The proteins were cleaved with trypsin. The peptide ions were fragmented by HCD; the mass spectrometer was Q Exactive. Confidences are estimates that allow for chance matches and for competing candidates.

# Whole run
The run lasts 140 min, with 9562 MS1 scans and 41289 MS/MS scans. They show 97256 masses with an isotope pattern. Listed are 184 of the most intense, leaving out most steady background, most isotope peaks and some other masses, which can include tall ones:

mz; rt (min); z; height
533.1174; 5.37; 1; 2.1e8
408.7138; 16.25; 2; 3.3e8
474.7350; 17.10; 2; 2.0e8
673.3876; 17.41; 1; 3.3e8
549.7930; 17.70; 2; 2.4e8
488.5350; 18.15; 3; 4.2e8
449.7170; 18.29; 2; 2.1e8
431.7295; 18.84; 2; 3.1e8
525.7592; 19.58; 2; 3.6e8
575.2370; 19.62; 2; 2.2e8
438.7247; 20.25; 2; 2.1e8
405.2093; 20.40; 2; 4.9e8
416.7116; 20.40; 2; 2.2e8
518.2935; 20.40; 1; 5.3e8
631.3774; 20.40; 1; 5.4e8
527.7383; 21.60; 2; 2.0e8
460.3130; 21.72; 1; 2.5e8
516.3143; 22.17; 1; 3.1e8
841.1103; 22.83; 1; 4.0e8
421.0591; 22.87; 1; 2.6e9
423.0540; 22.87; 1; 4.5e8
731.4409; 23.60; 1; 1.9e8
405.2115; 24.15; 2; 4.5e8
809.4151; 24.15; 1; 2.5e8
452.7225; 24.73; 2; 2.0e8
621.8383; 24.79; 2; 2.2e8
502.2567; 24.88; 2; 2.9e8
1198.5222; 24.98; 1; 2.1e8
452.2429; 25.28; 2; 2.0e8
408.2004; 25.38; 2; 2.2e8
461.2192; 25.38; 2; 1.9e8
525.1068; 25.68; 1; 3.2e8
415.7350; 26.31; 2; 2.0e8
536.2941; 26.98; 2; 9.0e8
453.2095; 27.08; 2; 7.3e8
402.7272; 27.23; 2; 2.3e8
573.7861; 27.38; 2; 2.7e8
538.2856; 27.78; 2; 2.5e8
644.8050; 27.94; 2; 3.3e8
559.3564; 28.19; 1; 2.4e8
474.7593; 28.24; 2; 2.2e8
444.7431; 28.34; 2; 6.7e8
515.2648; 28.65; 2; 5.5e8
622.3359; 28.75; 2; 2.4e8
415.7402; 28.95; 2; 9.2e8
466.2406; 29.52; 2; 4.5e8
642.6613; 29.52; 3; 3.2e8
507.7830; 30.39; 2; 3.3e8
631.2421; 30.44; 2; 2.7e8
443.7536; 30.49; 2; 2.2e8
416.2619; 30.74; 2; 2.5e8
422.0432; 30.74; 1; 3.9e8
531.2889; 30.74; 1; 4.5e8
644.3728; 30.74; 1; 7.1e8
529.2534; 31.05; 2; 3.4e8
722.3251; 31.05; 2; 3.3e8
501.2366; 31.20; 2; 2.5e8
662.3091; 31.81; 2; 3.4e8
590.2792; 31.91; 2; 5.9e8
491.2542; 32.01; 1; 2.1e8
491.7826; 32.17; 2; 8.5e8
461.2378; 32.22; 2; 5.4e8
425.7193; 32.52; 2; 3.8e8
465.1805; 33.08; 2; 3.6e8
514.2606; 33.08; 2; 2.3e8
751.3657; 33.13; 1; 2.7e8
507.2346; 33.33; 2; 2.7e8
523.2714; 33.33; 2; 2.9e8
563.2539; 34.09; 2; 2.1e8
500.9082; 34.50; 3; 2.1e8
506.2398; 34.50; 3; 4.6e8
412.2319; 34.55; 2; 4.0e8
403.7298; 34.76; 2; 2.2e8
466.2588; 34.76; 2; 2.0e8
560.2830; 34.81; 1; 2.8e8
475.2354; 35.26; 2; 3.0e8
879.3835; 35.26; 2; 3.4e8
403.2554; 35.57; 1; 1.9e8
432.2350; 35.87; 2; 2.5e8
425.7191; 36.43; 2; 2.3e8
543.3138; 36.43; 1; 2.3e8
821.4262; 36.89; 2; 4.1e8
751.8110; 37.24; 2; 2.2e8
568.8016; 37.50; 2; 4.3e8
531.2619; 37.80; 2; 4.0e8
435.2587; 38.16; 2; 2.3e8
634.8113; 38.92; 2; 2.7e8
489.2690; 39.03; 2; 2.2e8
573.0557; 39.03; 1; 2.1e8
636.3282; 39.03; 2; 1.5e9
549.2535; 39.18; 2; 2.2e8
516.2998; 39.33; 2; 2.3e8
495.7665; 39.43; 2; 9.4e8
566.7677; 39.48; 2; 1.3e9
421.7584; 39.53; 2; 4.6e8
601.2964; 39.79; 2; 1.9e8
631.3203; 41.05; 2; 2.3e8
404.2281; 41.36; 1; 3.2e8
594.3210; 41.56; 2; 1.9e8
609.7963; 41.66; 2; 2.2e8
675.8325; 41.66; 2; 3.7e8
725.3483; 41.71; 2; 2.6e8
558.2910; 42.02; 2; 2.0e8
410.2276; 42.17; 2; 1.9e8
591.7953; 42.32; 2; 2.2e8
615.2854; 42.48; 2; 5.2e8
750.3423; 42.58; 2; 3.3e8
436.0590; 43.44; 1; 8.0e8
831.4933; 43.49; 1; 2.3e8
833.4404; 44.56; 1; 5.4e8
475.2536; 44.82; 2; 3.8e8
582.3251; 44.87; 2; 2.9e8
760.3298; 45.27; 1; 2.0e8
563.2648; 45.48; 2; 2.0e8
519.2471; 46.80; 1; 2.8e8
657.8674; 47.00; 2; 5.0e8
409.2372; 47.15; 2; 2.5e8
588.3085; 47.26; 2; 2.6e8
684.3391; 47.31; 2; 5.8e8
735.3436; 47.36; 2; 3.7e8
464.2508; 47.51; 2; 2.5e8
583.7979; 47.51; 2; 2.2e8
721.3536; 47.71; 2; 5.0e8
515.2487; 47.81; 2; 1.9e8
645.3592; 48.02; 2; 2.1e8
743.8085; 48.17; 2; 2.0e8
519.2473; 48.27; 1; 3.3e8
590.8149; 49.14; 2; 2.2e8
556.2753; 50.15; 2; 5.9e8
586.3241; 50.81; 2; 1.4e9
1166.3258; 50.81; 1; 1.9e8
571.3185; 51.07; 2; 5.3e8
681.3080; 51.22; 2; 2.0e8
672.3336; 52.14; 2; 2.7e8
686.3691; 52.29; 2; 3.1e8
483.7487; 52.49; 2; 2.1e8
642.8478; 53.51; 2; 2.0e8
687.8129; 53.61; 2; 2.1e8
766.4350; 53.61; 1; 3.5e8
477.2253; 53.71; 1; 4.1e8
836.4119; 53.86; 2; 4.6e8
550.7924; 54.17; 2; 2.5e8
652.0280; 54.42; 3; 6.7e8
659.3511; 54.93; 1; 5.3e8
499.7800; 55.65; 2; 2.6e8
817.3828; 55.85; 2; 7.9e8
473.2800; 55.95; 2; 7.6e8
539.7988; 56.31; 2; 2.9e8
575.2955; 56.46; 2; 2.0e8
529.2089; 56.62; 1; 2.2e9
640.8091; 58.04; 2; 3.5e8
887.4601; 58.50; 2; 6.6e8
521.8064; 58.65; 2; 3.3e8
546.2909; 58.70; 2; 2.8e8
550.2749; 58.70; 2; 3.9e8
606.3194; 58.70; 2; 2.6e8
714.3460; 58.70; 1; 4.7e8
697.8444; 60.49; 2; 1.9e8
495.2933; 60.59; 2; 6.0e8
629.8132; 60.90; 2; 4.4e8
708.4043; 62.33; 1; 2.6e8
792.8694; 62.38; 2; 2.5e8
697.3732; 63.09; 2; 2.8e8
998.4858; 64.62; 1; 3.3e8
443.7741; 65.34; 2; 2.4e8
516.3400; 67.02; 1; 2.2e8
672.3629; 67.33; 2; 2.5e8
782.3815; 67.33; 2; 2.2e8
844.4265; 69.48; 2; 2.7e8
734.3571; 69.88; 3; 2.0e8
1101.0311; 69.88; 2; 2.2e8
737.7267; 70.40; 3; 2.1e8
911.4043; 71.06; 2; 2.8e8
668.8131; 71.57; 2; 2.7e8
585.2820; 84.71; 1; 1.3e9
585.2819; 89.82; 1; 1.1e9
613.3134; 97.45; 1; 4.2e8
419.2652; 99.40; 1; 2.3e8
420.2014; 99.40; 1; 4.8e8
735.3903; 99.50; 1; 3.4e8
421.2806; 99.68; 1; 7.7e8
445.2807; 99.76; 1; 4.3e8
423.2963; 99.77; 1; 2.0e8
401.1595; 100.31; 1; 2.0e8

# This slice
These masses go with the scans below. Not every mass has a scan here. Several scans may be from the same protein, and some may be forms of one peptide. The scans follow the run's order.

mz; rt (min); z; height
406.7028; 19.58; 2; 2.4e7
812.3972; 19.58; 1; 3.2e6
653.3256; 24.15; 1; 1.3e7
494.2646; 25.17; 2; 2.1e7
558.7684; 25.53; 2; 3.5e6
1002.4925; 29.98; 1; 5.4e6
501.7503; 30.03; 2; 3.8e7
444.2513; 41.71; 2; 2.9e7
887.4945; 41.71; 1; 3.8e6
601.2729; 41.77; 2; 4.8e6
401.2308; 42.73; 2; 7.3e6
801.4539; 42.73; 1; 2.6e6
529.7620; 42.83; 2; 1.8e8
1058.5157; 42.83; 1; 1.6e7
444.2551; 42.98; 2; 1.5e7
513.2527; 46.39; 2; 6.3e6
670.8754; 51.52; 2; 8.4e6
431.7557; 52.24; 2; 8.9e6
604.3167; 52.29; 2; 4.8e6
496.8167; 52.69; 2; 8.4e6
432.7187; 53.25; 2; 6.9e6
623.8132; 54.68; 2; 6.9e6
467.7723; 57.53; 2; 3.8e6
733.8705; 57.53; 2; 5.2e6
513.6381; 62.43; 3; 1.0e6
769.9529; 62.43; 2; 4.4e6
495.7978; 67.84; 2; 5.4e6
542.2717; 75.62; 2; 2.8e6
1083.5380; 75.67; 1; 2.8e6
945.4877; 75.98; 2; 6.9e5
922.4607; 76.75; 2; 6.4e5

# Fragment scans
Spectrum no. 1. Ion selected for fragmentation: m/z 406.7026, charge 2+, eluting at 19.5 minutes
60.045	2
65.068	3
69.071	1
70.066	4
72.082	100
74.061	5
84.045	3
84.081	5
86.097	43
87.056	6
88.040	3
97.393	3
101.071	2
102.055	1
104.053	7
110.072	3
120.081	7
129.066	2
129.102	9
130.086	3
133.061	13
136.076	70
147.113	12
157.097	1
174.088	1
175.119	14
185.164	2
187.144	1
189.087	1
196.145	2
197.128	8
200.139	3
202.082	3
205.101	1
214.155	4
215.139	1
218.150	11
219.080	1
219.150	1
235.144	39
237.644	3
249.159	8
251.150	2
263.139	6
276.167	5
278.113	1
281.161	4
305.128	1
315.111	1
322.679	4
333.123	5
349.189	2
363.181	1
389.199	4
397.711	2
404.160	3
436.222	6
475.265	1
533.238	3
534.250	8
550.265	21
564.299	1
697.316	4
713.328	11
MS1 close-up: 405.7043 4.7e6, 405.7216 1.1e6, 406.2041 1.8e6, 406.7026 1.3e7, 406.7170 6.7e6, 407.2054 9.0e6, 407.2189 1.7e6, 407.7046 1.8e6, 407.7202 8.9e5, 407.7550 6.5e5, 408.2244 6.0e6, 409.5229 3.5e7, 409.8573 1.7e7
Ions assigned: 147.113: y1; 218.150: y2; 349.189: y3; 436.222: y4; 550.265: y5; 713.328: y6; 263.139: b2; 129.102: y1-H2O; 130.086: y1-NH3; 200.139: y2-H2O; 533.238: y5-NH3; 235.144: a2; 174.088: NS-CO internal; 202.082: NS internal; 219.080: SM internal; 278.113: YN internal; 315.111: NSM-H2O internal; 333.123: NSM internal; 404.160: NSMA internal; 60.045: Imm-S; 72.082: Imm-V; 84.081: Imm-K-NH3; 87.056: Imm-N; 104.053: Imm-M; 136.076: Imm-Y
Interpretation: VYNSMAK
How sure: 99%

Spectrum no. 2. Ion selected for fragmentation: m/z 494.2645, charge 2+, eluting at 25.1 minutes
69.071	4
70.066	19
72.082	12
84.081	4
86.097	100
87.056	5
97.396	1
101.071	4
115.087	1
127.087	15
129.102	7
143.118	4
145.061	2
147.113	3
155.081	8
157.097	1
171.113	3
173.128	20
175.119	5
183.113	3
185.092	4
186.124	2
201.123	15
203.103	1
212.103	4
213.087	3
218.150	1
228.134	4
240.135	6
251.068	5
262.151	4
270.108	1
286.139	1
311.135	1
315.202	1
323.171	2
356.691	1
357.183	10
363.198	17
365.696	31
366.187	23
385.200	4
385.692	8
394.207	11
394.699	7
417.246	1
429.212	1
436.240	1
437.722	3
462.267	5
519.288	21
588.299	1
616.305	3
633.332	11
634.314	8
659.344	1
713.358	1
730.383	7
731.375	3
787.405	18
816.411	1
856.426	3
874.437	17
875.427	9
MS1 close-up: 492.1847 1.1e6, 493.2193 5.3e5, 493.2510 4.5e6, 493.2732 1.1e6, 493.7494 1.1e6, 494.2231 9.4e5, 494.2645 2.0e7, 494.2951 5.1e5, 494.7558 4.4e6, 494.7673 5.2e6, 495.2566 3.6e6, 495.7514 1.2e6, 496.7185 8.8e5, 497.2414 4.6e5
Ions assigned: 175.119: y1; 262.151: y2; 363.198: y3; 462.267: y4; 519.288: y5; 633.332: y6; 730.383: y7; 365.696: y7^2; 787.405: y8; 394.207: y8^2; 874.437: y9; 437.722: y9^2; 201.123: b2; 616.305: y6-NH3; 713.358: y7-NH3; 356.691: y7-H2O^2; 357.183: y7-NH3^2; 385.200: y8-H2O^2; 385.692: y8-NH3^2; 856.426: y9-H2O; 429.212: y9-NH3^2; 183.113: b2-H2O; 240.135: b3-H2O; 173.128: a2; 127.087: GP-CO internal; 129.102: GV-CO internal; 145.061: SG internal; 155.081: GP internal; 157.097: GV internal; 212.103: PN internal; 70.066: Imm-P; 72.082: Imm-V; 86.097: Imm-L/I; 87.056: Imm-N
Interpretation: ISGPNGVTSR
How sure: 99%

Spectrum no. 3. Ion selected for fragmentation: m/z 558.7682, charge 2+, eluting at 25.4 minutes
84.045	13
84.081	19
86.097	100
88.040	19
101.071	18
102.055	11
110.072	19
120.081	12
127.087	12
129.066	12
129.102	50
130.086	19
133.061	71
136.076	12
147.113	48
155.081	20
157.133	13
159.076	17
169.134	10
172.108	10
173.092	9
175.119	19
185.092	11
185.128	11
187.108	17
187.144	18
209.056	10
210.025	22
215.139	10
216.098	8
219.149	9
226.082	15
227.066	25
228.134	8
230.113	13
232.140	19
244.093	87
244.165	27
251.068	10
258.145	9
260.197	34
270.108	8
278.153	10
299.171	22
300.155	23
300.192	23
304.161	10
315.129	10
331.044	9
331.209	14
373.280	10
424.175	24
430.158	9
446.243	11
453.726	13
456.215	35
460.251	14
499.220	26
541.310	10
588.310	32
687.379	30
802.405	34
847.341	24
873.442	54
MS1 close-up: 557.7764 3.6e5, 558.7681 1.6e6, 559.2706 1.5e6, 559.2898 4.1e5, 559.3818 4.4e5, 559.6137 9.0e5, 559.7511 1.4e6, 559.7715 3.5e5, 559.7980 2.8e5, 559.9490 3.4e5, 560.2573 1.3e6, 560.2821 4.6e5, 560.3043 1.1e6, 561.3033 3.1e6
Ions assigned: 175.119: y1; 232.140: y2; 331.209: y3; 460.251: y4; 588.310: y5; 687.379: y6; 802.405: y7; 873.442: y8; 244.093: b2; 315.129: b3; 430.158: b4; 226.082: b2-H2O; 227.066: b2-NH3; 88.040: a1; 216.098: a2; 84.045: Imm-E-H2O; 101.071: Imm-Q; 102.055: Imm-E
Interpretation: DQADVQEVGR
How sure: 99%

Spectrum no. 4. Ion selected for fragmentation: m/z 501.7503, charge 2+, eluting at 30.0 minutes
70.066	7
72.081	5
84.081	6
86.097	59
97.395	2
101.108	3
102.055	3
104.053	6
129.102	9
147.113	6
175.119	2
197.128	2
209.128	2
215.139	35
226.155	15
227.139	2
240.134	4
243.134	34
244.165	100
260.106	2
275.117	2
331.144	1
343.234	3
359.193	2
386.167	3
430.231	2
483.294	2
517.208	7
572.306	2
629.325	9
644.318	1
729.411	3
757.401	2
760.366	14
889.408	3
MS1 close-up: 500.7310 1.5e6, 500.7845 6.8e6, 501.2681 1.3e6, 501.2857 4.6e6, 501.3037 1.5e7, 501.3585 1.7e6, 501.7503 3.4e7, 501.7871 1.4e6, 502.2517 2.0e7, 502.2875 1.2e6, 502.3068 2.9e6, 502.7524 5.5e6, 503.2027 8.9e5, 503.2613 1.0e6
Ions assigned: 147.113: y1; 244.165: y2; 359.193: y3; 430.231: y4; 572.306: y6; 629.325: y7; 760.366: y8; 889.408: y9; 243.134: b2; 129.102: y1-H2O; 226.155: y2-H2O; 227.139: y2-NH3; 215.139: a2; 260.106: MGA internal; 331.144: MGAA internal; 70.066: Imm-P; 84.081: Imm-K-NH3; 86.097: Imm-L/I; 101.108: Imm-K; 102.055: Imm-E; 104.053: Imm-M
Interpretation: IEMGAAADPK
How sure: 99%

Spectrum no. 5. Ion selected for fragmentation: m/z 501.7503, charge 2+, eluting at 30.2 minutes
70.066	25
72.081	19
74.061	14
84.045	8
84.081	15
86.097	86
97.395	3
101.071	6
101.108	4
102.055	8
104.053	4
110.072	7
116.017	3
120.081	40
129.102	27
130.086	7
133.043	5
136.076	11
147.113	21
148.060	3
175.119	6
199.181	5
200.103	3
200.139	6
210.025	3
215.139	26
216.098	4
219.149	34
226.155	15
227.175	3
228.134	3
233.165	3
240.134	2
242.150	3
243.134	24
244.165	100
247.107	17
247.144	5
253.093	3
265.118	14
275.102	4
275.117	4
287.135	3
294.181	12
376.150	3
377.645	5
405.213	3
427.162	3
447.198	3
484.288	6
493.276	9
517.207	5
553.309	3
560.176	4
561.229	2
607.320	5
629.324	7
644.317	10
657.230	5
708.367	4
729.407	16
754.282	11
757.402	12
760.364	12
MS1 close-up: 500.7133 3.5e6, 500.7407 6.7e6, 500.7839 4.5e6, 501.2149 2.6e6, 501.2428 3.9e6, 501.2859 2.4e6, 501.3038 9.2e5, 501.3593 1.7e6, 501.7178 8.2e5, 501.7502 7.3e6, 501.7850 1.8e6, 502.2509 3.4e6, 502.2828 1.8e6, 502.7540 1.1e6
The same precursor as scan 4 and at about the same time. Recurring here: scan 4's b2, y1, y2, y7 and y8.
Ions assigned: 147.113: y1; 244.165: y2; 629.324: y7; 760.364: y8; 243.134: b2; 129.102: y1-H2O; 130.086: y1-NH3; 226.155: y2-H2O; 215.139: a2; 200.103: GAA internal; 70.066: Imm-P; 84.045: Imm-E-H2O; 84.081: Imm-K-NH3; 86.097: Imm-L/I; 101.108: Imm-K; 102.055: Imm-E; 104.053: Imm-M
Interpretation: IEMGAAADPK
How sure: 95%

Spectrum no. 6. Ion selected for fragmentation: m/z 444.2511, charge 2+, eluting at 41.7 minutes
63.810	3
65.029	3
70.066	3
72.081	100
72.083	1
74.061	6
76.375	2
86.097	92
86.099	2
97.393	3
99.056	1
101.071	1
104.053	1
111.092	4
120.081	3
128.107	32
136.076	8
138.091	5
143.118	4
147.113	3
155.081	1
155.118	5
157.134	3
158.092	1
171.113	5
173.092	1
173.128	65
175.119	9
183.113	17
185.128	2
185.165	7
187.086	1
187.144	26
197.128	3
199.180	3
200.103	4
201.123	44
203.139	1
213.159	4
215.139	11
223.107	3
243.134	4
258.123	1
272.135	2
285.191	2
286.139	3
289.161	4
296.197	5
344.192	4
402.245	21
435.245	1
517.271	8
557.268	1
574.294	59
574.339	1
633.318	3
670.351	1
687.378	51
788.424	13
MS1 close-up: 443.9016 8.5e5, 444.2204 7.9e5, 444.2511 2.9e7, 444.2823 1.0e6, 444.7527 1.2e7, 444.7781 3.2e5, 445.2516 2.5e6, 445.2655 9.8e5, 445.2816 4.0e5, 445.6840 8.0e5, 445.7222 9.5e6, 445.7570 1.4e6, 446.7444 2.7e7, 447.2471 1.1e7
Ions assigned: 175.119: y1; 289.161: y2; 402.245: y3; 517.271: y4; 574.294: y5; 687.378: y6; 344.192: y6^2; 788.424: y7; 201.123: b2; 158.092: y1-NH3; 272.135: y2-NH3; 557.268: y5-NH3; 670.351: y6-NH3; 183.113: b2-H2O; 296.197: b3-H2O; 173.128: a2; 435.245: precursor-H2O^2; 143.118: LG-CO internal; 171.113: LG internal; 187.144: TL-CO internal; 197.128: TL-H2O internal; 215.139: TL internal; 286.139: LGD internal; 72.081: Imm-V; 74.061: Imm-T; 86.097: Imm-L/I
Interpretation: VTLGDLNR
How sure: 99%
From: Peptidase S1 domain-containing protein (PLOB_00016571, A0ABN8MUU0)

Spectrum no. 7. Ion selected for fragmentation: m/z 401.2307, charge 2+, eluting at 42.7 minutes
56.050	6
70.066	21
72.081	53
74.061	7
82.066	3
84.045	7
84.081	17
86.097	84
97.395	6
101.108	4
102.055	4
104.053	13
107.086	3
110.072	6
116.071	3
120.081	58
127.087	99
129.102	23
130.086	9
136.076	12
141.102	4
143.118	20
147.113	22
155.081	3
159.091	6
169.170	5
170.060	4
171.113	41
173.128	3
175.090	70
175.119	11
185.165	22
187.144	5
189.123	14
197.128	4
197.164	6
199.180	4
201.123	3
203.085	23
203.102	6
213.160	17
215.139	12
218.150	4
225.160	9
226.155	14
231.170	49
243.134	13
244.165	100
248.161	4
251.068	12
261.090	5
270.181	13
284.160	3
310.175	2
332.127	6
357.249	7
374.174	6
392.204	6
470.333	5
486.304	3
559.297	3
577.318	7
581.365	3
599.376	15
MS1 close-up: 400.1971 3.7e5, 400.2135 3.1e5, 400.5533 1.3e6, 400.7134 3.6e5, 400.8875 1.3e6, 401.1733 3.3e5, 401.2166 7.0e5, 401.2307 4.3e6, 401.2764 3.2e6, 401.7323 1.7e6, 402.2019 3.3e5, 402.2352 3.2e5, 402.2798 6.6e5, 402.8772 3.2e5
Ions assigned: 147.113: y1; 244.165: y2; 357.249: y3; 470.333: y4; 599.376: y5; 203.085: b2; 332.127: b3; 129.102: y1-H2O; 130.086: y1-NH3; 226.155: y2-H2O; 581.365: y5-H2O; 175.090: a2; 374.174: MEI internal; 70.066: Imm-P; 84.045: Imm-E-H2O; 84.081: Imm-K-NH3; 86.097: Imm-L/I; 101.108: Imm-K; 102.055: Imm-E; 104.053: Imm-M
Interpretation: AMEIIPK
How sure: 98%

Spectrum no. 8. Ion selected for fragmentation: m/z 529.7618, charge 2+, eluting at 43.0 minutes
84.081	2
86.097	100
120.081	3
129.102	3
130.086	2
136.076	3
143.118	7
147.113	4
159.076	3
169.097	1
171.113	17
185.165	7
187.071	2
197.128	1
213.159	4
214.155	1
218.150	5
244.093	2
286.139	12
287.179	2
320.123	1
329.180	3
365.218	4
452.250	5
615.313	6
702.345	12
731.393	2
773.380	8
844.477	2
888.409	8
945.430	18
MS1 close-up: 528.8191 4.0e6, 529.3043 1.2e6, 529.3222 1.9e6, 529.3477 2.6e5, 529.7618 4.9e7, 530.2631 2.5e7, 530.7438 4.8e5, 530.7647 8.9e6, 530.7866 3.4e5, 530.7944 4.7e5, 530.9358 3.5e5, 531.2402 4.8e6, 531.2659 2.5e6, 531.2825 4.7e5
Ions assigned: 147.113: y1; 218.150: y2; 365.218: y3; 452.250: y4; 615.313: y5; 702.345: y6; 773.380: y7; 888.409: y8; 945.430: y9; 171.113: b2; 286.139: b3; 129.102: y1-H2O; 130.086: y1-NH3; 143.118: a2; 159.076: AS internal; 187.071: DA internal; 244.093: GDA internal; 84.081: Imm-K-NH3; 86.097: Imm-L/I; 120.081: Imm-F; 136.076: Imm-Y
Interpretation: LGDASYSFAK
How sure: 99%

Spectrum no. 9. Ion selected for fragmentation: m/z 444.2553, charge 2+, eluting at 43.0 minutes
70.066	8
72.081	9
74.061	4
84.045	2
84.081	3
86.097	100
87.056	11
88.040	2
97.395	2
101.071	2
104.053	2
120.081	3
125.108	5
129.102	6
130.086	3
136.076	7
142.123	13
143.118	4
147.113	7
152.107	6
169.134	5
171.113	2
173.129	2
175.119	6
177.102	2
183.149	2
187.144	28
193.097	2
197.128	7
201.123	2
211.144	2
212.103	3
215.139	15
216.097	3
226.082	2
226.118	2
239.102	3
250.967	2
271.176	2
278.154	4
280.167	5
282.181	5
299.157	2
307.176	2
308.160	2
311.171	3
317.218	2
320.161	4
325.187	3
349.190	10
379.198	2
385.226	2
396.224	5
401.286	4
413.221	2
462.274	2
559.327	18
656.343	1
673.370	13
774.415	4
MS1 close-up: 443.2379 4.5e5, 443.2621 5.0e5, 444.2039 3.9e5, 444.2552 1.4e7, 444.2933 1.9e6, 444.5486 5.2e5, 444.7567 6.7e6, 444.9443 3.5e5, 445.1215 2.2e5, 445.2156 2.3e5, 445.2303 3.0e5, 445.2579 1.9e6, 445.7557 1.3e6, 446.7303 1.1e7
Ions assigned: 175.119: y1; 559.327: y4; 280.167: y4^2; 673.370: y5; 774.415: y6; 215.139: b2; 271.176: y2-NH3; 656.343: y5-NH3; 379.198: y6-NH3^2; 197.128: b2-H2O; 311.171: b3-H2O; 187.144: a2; 216.097: TN internal; 74.061: Imm-T; 86.097: Imm-L/I; 87.056: Imm-N; 88.040: Imm-D
Interpretation: LTNRDIR
How sure: 30%

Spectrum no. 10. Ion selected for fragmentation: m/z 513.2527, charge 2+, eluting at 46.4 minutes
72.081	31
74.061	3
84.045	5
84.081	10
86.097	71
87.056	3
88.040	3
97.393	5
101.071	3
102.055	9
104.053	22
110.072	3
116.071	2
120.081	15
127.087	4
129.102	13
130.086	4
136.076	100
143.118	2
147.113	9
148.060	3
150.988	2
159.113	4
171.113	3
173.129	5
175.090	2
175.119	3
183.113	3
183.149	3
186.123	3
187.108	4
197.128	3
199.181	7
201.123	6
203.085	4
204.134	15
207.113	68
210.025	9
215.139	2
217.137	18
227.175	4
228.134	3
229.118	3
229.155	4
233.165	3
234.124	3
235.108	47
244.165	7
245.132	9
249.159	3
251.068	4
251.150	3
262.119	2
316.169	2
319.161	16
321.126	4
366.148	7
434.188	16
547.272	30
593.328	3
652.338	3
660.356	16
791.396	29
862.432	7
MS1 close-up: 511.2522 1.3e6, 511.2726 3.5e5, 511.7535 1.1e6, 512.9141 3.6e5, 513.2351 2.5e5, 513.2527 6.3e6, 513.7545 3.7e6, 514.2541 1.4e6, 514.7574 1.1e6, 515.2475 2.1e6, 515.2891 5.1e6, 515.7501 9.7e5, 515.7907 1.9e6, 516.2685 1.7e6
Ions assigned: no assignments
Interpretation: no reliable match

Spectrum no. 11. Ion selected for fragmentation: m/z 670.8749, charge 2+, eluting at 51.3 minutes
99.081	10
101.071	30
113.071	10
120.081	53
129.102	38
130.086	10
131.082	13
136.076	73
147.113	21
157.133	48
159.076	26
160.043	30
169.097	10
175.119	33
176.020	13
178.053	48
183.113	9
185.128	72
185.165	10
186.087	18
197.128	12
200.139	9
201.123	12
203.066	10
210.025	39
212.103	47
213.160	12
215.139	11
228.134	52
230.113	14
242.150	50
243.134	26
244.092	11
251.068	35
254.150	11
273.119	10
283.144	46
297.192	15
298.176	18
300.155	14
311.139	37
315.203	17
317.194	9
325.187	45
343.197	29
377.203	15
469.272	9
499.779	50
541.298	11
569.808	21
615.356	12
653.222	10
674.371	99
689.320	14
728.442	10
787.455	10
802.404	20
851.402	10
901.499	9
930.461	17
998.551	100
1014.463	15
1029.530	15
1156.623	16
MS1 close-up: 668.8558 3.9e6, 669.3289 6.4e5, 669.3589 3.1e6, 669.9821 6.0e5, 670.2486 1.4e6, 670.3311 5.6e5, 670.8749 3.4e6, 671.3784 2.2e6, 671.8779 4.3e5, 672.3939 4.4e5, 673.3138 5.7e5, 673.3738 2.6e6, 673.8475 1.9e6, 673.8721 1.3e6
Ions assigned: 147.113: y1; 377.203: y3; 674.371: y6; 787.455: y7; 901.499: y8; 998.551: y9; 499.779: y9^2; 1156.623: y11; 185.128: b2; 242.150: b3; 343.197: b4; 129.102: y1-H2O; 130.086: y1-NH3; 541.298: y10-H2O^2; 569.808: y11-H2O^2; 325.187: b4-H2O; 157.133: a2; 315.203: a4; 212.103: AGT-H2O internal; 230.113: AGT internal; 298.176: IPS internal
Interpretation: LAGTPNIPSITEK
How sure: 99%

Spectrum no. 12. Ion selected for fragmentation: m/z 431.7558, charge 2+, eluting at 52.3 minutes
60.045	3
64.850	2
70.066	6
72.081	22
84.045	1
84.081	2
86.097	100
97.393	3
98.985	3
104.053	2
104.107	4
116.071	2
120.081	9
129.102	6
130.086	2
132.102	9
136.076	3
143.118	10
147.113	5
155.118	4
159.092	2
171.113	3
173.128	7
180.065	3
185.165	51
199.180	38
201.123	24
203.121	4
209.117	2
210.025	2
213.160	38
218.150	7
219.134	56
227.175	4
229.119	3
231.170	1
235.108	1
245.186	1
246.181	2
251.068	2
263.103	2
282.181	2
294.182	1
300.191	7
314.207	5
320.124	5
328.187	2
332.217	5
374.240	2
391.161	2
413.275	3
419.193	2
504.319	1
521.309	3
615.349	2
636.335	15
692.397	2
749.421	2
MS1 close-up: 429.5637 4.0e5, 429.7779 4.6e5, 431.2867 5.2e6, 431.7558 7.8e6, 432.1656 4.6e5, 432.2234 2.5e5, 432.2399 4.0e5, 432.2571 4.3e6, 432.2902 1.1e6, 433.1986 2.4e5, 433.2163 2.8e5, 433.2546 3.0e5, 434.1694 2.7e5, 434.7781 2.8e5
Ions assigned: 147.113: y1; 218.150: y2; 374.240: y4; 521.309: y5; 636.335: y6; 749.421: y7; 227.175: b2; 129.102: y1-H2O; 130.086: y1-NH3; 201.123: y2-NH3; 300.191: y3-NH3; 199.180: a2; 314.207: a3; 143.118: VA-CO internal; 171.113: VA internal; 229.119: ID internal; 235.108: DF-CO internal; 263.103: DF internal; 320.124: DFG internal; 419.193: DFGV internal; 72.081: Imm-V; 84.081: Imm-K-NH3; 86.097: Imm-L/I; 120.081: Imm-F
Interpretation: LIDFGVAK
How sure: 90%

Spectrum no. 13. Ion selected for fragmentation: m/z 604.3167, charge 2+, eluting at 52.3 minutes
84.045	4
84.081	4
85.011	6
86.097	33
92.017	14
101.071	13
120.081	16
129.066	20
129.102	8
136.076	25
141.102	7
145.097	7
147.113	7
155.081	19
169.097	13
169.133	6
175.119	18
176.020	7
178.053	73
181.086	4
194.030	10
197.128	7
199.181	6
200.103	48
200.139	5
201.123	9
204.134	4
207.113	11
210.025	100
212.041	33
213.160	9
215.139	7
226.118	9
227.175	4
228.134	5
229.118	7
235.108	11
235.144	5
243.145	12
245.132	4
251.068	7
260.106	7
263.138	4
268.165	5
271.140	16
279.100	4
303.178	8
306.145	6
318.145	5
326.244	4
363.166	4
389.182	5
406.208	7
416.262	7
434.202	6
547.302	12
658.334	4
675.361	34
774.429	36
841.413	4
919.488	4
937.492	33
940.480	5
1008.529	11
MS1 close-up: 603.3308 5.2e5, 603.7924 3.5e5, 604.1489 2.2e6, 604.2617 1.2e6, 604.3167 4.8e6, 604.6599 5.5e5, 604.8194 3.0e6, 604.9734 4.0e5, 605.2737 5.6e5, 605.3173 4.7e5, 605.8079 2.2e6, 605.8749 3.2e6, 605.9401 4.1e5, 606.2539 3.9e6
Ions assigned: 175.119: y1; 303.178: y2; 416.262: y3; 547.302: y4; 675.361: y5; 774.429: y6; 937.492: y7; 1008.529: y8; 129.066: b2; 200.103: b3; 271.140: b4; 434.202: b5; 658.334: y5-NH3; 101.071: a2; 243.145: a4; 406.208: a5; 306.145: AAY internal; 84.045: Imm-Q-NH3; 86.097: Imm-L/I; 136.076: Imm-Y
Interpretation: GAAAYVQMIQR
How sure: 99%

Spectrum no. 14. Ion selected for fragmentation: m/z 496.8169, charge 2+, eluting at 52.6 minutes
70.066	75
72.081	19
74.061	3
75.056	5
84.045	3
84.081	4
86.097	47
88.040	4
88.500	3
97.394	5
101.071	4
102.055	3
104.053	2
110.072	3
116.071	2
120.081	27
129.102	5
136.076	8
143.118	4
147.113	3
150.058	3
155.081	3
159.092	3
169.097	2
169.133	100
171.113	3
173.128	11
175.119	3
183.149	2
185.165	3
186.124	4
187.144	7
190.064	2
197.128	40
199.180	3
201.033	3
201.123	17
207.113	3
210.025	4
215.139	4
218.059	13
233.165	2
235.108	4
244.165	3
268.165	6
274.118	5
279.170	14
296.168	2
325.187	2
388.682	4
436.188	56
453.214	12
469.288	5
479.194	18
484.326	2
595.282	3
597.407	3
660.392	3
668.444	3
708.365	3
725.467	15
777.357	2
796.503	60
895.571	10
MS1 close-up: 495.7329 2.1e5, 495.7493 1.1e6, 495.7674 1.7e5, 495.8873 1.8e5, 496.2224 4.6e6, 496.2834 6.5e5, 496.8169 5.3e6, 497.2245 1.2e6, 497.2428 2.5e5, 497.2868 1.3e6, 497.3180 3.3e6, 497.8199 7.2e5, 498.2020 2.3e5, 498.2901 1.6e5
Ions assigned: 175.119: y1; 484.326: y4; 597.407: y5; 668.444: y6; 796.503: y7; 197.128: b2; 325.187: b3; 169.133: a2; 70.066: Imm-P; 72.081: Imm-V; 84.045: Imm-Q-NH3; 86.097: Imm-L/I; 101.071: Imm-Q
Interpretation: VPQALIPVR
How sure: 25%

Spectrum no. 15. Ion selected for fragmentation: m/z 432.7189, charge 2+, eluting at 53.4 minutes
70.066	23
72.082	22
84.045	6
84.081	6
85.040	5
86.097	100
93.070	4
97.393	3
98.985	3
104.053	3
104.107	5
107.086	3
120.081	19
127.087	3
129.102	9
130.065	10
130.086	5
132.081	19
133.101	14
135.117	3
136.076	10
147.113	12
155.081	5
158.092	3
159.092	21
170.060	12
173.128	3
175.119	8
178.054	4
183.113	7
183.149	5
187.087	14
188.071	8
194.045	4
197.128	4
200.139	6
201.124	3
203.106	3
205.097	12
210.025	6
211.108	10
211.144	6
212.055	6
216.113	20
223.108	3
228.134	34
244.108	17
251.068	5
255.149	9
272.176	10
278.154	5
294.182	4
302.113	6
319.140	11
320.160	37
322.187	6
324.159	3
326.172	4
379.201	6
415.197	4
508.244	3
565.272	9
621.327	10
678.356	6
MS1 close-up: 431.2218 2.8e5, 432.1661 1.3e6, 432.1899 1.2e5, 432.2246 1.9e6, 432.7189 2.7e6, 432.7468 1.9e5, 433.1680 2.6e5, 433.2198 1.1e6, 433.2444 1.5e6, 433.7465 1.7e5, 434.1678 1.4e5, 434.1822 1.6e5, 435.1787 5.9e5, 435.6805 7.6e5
Ions assigned: 147.113: y1; 278.154: y2; 379.201: y3; 678.356: y6; 415.197: b3; 129.102: y1-H2O; 130.086: y1-NH3; 72.082: Imm-V; 84.045: Imm-E-H2O; 84.081: Imm-K-NH3; 104.053: Imm-M; 159.092: Imm-W
Interpretation: WEVATMK
How sure: 85%

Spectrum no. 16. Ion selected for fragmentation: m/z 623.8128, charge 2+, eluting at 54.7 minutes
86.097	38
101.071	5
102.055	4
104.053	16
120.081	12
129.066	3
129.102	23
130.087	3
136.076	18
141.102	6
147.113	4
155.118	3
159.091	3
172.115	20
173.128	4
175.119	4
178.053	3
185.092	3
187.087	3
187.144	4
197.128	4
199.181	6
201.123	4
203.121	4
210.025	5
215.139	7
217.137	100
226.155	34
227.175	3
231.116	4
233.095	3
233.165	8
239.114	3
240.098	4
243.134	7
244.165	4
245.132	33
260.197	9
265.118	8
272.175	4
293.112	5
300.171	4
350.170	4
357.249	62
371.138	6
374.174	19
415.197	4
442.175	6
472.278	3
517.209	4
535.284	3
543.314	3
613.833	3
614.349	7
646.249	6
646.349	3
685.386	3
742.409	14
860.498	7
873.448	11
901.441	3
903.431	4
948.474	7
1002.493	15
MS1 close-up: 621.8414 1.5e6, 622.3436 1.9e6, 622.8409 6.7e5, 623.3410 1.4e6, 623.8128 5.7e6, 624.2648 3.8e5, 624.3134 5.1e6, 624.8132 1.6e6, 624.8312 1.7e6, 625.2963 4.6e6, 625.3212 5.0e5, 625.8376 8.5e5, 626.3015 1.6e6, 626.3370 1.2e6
Ions assigned: 260.197: y2; 357.249: y3; 472.278: y4; 543.314: y5; 614.349: y6; 685.386: y7; 742.409: y8; 873.448: y9; 1002.493: y10; 245.132: b2; 374.174: b3; 217.137: a2; 101.071: GA-CO internal; 129.066: GA internal; 215.139: IE-CO internal; 226.155: PK internal; 243.134: IE internal; 86.097: Imm-L/I; 102.055: Imm-E; 104.053: Imm-M
Interpretation: MIEMGAAADPKL
How sure: 99%

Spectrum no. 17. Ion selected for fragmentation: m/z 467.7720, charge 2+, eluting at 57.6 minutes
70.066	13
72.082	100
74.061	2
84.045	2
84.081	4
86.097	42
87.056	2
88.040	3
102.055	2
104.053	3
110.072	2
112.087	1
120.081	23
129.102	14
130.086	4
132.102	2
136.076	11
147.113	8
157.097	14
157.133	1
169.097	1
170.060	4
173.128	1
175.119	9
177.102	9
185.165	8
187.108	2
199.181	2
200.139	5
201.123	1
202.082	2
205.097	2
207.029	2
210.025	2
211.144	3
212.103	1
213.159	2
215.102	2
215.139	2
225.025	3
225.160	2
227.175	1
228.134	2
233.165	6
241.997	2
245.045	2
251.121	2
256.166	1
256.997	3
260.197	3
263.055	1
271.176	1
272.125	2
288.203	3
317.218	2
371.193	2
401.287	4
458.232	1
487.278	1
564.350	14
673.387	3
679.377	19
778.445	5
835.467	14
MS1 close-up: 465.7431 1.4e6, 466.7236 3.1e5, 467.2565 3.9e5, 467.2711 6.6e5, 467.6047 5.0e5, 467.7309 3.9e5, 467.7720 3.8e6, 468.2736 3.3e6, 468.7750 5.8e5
Ions assigned: 175.119: y1; 288.203: y2; 401.287: y3; 564.350: y4; 679.377: y5; 778.445: y6; 835.467: y7; 157.097: b2; 256.166: b3; 371.193: b4; 271.176: y2-NH3; 129.102: a2; 187.108: VD-CO internal; 199.181: LL-CO internal; 215.102: VD internal; 227.175: LL internal; 272.125: GVD internal; 72.082: Imm-V; 86.097: Imm-L/I; 88.040: Imm-D; 112.087: Imm-R-NH3; 136.076: Imm-Y
Interpretation: VGVDYLLR
How sure: 99%

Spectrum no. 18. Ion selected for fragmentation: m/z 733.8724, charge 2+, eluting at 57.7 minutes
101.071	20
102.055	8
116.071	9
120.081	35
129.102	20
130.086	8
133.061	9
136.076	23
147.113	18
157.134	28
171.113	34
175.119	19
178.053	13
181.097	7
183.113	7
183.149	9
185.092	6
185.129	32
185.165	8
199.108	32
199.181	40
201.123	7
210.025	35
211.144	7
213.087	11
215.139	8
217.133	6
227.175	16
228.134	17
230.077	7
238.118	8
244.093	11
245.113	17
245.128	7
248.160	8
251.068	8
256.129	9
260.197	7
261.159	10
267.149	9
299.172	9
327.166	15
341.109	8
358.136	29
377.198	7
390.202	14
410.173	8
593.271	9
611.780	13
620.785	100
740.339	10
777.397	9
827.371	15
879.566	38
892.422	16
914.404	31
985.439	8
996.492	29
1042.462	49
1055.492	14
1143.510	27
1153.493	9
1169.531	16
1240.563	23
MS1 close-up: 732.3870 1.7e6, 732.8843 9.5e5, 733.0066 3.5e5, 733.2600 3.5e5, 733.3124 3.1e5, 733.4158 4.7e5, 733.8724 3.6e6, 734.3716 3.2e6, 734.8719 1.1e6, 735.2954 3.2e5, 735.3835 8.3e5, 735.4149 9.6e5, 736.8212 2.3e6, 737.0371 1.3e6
Ions assigned: 147.113: y1; 248.160: y2; 377.198: y3; 777.397: y7; 892.422: y8; 1055.492: y9; 1169.531: y10; 185.129: b2; 129.102: y1-H2O; 130.086: y1-NH3; 157.134: a2; 102.055: Imm-E; 136.076: Imm-Y
Interpretation: ALLNYDTLDAETK
How sure: 99%

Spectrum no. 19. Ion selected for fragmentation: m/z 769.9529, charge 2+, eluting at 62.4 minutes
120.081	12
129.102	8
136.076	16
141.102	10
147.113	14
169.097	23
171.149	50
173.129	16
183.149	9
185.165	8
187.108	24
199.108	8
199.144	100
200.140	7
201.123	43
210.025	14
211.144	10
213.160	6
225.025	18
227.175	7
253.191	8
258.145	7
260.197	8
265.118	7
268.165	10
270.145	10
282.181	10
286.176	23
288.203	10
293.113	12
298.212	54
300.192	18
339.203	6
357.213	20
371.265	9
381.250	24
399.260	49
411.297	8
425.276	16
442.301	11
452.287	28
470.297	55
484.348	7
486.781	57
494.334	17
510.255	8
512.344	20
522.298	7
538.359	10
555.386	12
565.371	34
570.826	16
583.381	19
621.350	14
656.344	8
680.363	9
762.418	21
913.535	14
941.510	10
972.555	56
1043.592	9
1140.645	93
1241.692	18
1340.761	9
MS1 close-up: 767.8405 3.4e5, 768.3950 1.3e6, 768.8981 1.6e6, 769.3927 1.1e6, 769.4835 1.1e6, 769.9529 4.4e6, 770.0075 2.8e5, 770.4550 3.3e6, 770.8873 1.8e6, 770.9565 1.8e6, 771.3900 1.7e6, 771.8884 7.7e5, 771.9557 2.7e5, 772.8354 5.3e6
Ions assigned: 147.113: y1; 260.197: y2; 762.418: y8; 972.555: y10; 486.781: y10^2; 1043.592: y11; 522.298: y11^2; 1140.645: y12; 570.826: y12^2; 1241.692: y13; 621.350: y13^2; 1340.761: y14; 199.144: b2; 298.212: b3; 399.260: b4; 129.102: y1-H2O; 381.250: b4-H2O; 171.149: a2; 371.265: a4; 141.102: PA-CO internal; 169.097: PA internal; 173.129: VT-CO internal; 183.149: PL-CO internal; 185.165: VL-CO internal; 199.108: TP internal; 201.123: VT internal; 211.144: PL internal; 213.160: VL internal; 268.165: PLG internal; 270.145: TPA internal; 282.181: APL internal; 300.192: VVT internal; 339.203: APLG internal
Interpretation: VVVTPAPLGGTGMVLK
How sure: 99%

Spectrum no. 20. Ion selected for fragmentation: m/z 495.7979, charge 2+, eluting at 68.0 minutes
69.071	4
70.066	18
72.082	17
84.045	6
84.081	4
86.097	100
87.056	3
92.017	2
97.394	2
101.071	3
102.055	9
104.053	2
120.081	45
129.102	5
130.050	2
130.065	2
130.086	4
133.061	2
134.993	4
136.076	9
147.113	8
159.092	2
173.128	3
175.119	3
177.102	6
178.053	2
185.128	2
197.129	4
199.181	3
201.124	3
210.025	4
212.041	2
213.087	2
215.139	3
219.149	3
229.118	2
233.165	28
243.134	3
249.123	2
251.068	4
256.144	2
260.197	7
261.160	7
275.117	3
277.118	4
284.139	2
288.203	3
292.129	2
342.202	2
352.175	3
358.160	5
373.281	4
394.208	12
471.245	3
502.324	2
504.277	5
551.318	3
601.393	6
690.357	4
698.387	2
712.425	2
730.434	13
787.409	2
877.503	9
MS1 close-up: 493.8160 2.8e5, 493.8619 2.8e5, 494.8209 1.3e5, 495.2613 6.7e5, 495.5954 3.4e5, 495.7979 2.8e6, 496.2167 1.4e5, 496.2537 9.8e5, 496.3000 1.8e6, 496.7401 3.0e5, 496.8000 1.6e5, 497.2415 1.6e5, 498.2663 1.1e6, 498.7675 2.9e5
Ions assigned: 147.113: y1; 260.197: y2; 373.281: y3; 502.324: y4; 601.393: y5; 243.134: b2; 129.102: y1-H2O; 130.086: y1-NH3; 102.055: a1; 215.139: a2; 201.124: VE-CO internal; 229.118: VE internal; 233.165: IF-CO internal; 261.160: IF internal; 342.202: VEL internal; 72.082: Imm-V; 84.045: Imm-E-H2O; 84.081: Imm-K-NH3; 86.097: Imm-L/I; 120.081: Imm-F
Interpretation: EIFVELLK
How sure: 95%

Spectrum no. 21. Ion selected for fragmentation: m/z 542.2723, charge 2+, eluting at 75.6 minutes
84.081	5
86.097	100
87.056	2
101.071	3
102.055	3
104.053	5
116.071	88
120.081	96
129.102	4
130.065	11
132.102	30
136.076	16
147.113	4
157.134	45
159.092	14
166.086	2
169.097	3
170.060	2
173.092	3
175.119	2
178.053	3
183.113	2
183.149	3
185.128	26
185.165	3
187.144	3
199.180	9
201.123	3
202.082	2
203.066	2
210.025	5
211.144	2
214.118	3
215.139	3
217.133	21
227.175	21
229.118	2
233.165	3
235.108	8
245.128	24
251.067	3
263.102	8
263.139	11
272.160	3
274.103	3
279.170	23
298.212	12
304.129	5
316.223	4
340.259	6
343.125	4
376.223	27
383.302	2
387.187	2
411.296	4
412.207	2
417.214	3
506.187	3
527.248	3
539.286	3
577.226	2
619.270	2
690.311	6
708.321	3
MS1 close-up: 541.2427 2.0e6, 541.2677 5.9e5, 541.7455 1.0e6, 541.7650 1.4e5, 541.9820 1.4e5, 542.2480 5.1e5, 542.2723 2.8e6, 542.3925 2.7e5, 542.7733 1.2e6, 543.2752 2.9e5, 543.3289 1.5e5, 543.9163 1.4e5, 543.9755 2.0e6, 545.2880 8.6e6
Ions assigned: 132.102: y1; 279.170: y2; 376.223: y3; 539.286: y4; 185.128: b2; 272.160: b3; 387.187: b4; 708.321: b7; 527.248: b6-H2O; 690.311: b7-H2O; 157.134: a2; 183.113: LS-H2O internal; 201.123: LS internal; 203.066: SD internal; 217.133: PF-CO internal; 245.128: PF internal; 274.103: SDA internal; 86.097: Imm-L/I; 120.081: Imm-F; 136.076: Imm-Y
Interpretation: ALSDASYPFI
How sure: 99%

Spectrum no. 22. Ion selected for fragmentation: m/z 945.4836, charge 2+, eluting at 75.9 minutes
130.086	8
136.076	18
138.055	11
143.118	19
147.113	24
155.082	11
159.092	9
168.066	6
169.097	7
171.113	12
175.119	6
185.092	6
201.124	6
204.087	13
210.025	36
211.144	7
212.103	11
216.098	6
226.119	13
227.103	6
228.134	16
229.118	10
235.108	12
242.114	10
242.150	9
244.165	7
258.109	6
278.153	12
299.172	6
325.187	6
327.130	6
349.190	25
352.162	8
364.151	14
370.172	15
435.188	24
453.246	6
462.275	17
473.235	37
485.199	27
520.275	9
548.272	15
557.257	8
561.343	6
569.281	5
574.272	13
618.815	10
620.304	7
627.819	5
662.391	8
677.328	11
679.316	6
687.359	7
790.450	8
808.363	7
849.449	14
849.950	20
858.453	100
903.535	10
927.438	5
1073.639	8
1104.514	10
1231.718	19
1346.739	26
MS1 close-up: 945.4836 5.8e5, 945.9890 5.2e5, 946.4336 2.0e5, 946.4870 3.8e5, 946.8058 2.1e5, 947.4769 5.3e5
Ions assigned: 147.113: y1; 278.153: y2; 349.190: y3; 462.275: y4; 561.343: y5; 662.391: y6; 790.450: y7; 903.535: y8; 1073.639: y10; 1231.718: y12; 1346.739: y13; 858.453: y17^2; 130.086: y1-NH3; 849.449: y17-H2O^2; 216.098: GTG internal; 242.114: SPG internal; 370.172: PGSQ internal; 485.199: PGSQN(deam) internal; 849.950: y17-H2O^2 M+1
Interpretation: SSPGSQN(deam)GTGLLQTVIAMK
How sure: 99%

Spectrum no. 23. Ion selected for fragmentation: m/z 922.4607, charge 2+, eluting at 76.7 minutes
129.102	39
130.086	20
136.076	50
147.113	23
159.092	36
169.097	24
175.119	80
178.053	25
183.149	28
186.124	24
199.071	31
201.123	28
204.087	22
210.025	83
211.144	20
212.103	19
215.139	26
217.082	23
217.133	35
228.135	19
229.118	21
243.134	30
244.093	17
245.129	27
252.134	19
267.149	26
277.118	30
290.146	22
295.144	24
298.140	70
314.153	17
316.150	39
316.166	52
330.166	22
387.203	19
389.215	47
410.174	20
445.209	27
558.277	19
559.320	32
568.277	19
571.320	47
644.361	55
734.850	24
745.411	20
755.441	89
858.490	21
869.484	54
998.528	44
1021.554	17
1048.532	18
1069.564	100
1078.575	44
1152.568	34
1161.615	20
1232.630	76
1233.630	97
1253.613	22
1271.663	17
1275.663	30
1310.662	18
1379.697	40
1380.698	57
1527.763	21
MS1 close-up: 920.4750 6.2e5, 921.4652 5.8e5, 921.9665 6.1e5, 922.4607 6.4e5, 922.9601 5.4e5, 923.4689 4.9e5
Ions assigned: 147.113: y1; 644.361: y6; 745.411: y7; 858.490: y8; 1021.554: y9; 1078.575: y10; 1310.662: y12; 201.123: b2; 129.102: y1-H2O; 130.086: y1-NH3; 186.124: y2-H2O; 314.153: b3-H2O; 136.076: Imm-Y
Interpretation: ISMMATMGYITPEITGK
How sure: 90%

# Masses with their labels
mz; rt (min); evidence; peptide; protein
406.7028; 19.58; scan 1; VYNSMAK; -
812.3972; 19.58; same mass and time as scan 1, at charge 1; VYNSMAK; -
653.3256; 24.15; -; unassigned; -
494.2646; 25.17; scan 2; ISGPNGVTSR; -
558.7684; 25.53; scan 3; DQADVQEVGR; -
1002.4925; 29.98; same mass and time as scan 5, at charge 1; IEMGAAADPK; -
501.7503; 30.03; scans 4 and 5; IEMGAAADPK; -
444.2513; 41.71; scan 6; VTLGDLNR; Peptidase S1 domain-containing protein (A0ABN8MUU0)
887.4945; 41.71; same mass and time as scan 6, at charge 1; VTLGDLNR; Peptidase S1 domain-containing protein (A0ABN8MUU0)
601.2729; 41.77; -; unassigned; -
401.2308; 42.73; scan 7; AMEIIPK; -
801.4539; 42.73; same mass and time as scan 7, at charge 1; AMEIIPK; -
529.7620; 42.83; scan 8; LGDASYSFAK; -
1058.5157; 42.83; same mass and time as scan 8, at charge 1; LGDASYSFAK; -
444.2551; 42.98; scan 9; LTNRDIR (only a guess); -
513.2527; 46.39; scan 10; unassigned; -
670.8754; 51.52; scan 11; LAGTPNIPSITEK; -
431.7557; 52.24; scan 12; LIDFGVAK; -
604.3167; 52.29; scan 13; GAAAYVQMIQR; -
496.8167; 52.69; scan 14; VPQALIPVR (only a guess); -
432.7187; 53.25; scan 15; WEVATMK; -
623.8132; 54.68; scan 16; MIEMGAAADPKL; -
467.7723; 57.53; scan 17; VGVDYLLR; -
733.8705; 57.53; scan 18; ALLNYDTLDAETK; -
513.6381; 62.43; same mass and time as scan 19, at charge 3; VVVTPAPLGGTGMVLK; -
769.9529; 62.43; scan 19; VVVTPAPLGGTGMVLK; -
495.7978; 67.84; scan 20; EIFVELLK; -
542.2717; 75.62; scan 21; ALSDASYPFI; -
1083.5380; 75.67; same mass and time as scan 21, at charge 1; ALSDASYPFI; -
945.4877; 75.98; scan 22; SSPGSQN(deam)GTGLLQTVIAMK; -
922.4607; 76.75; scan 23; ISMMATMGYITPEITGK; -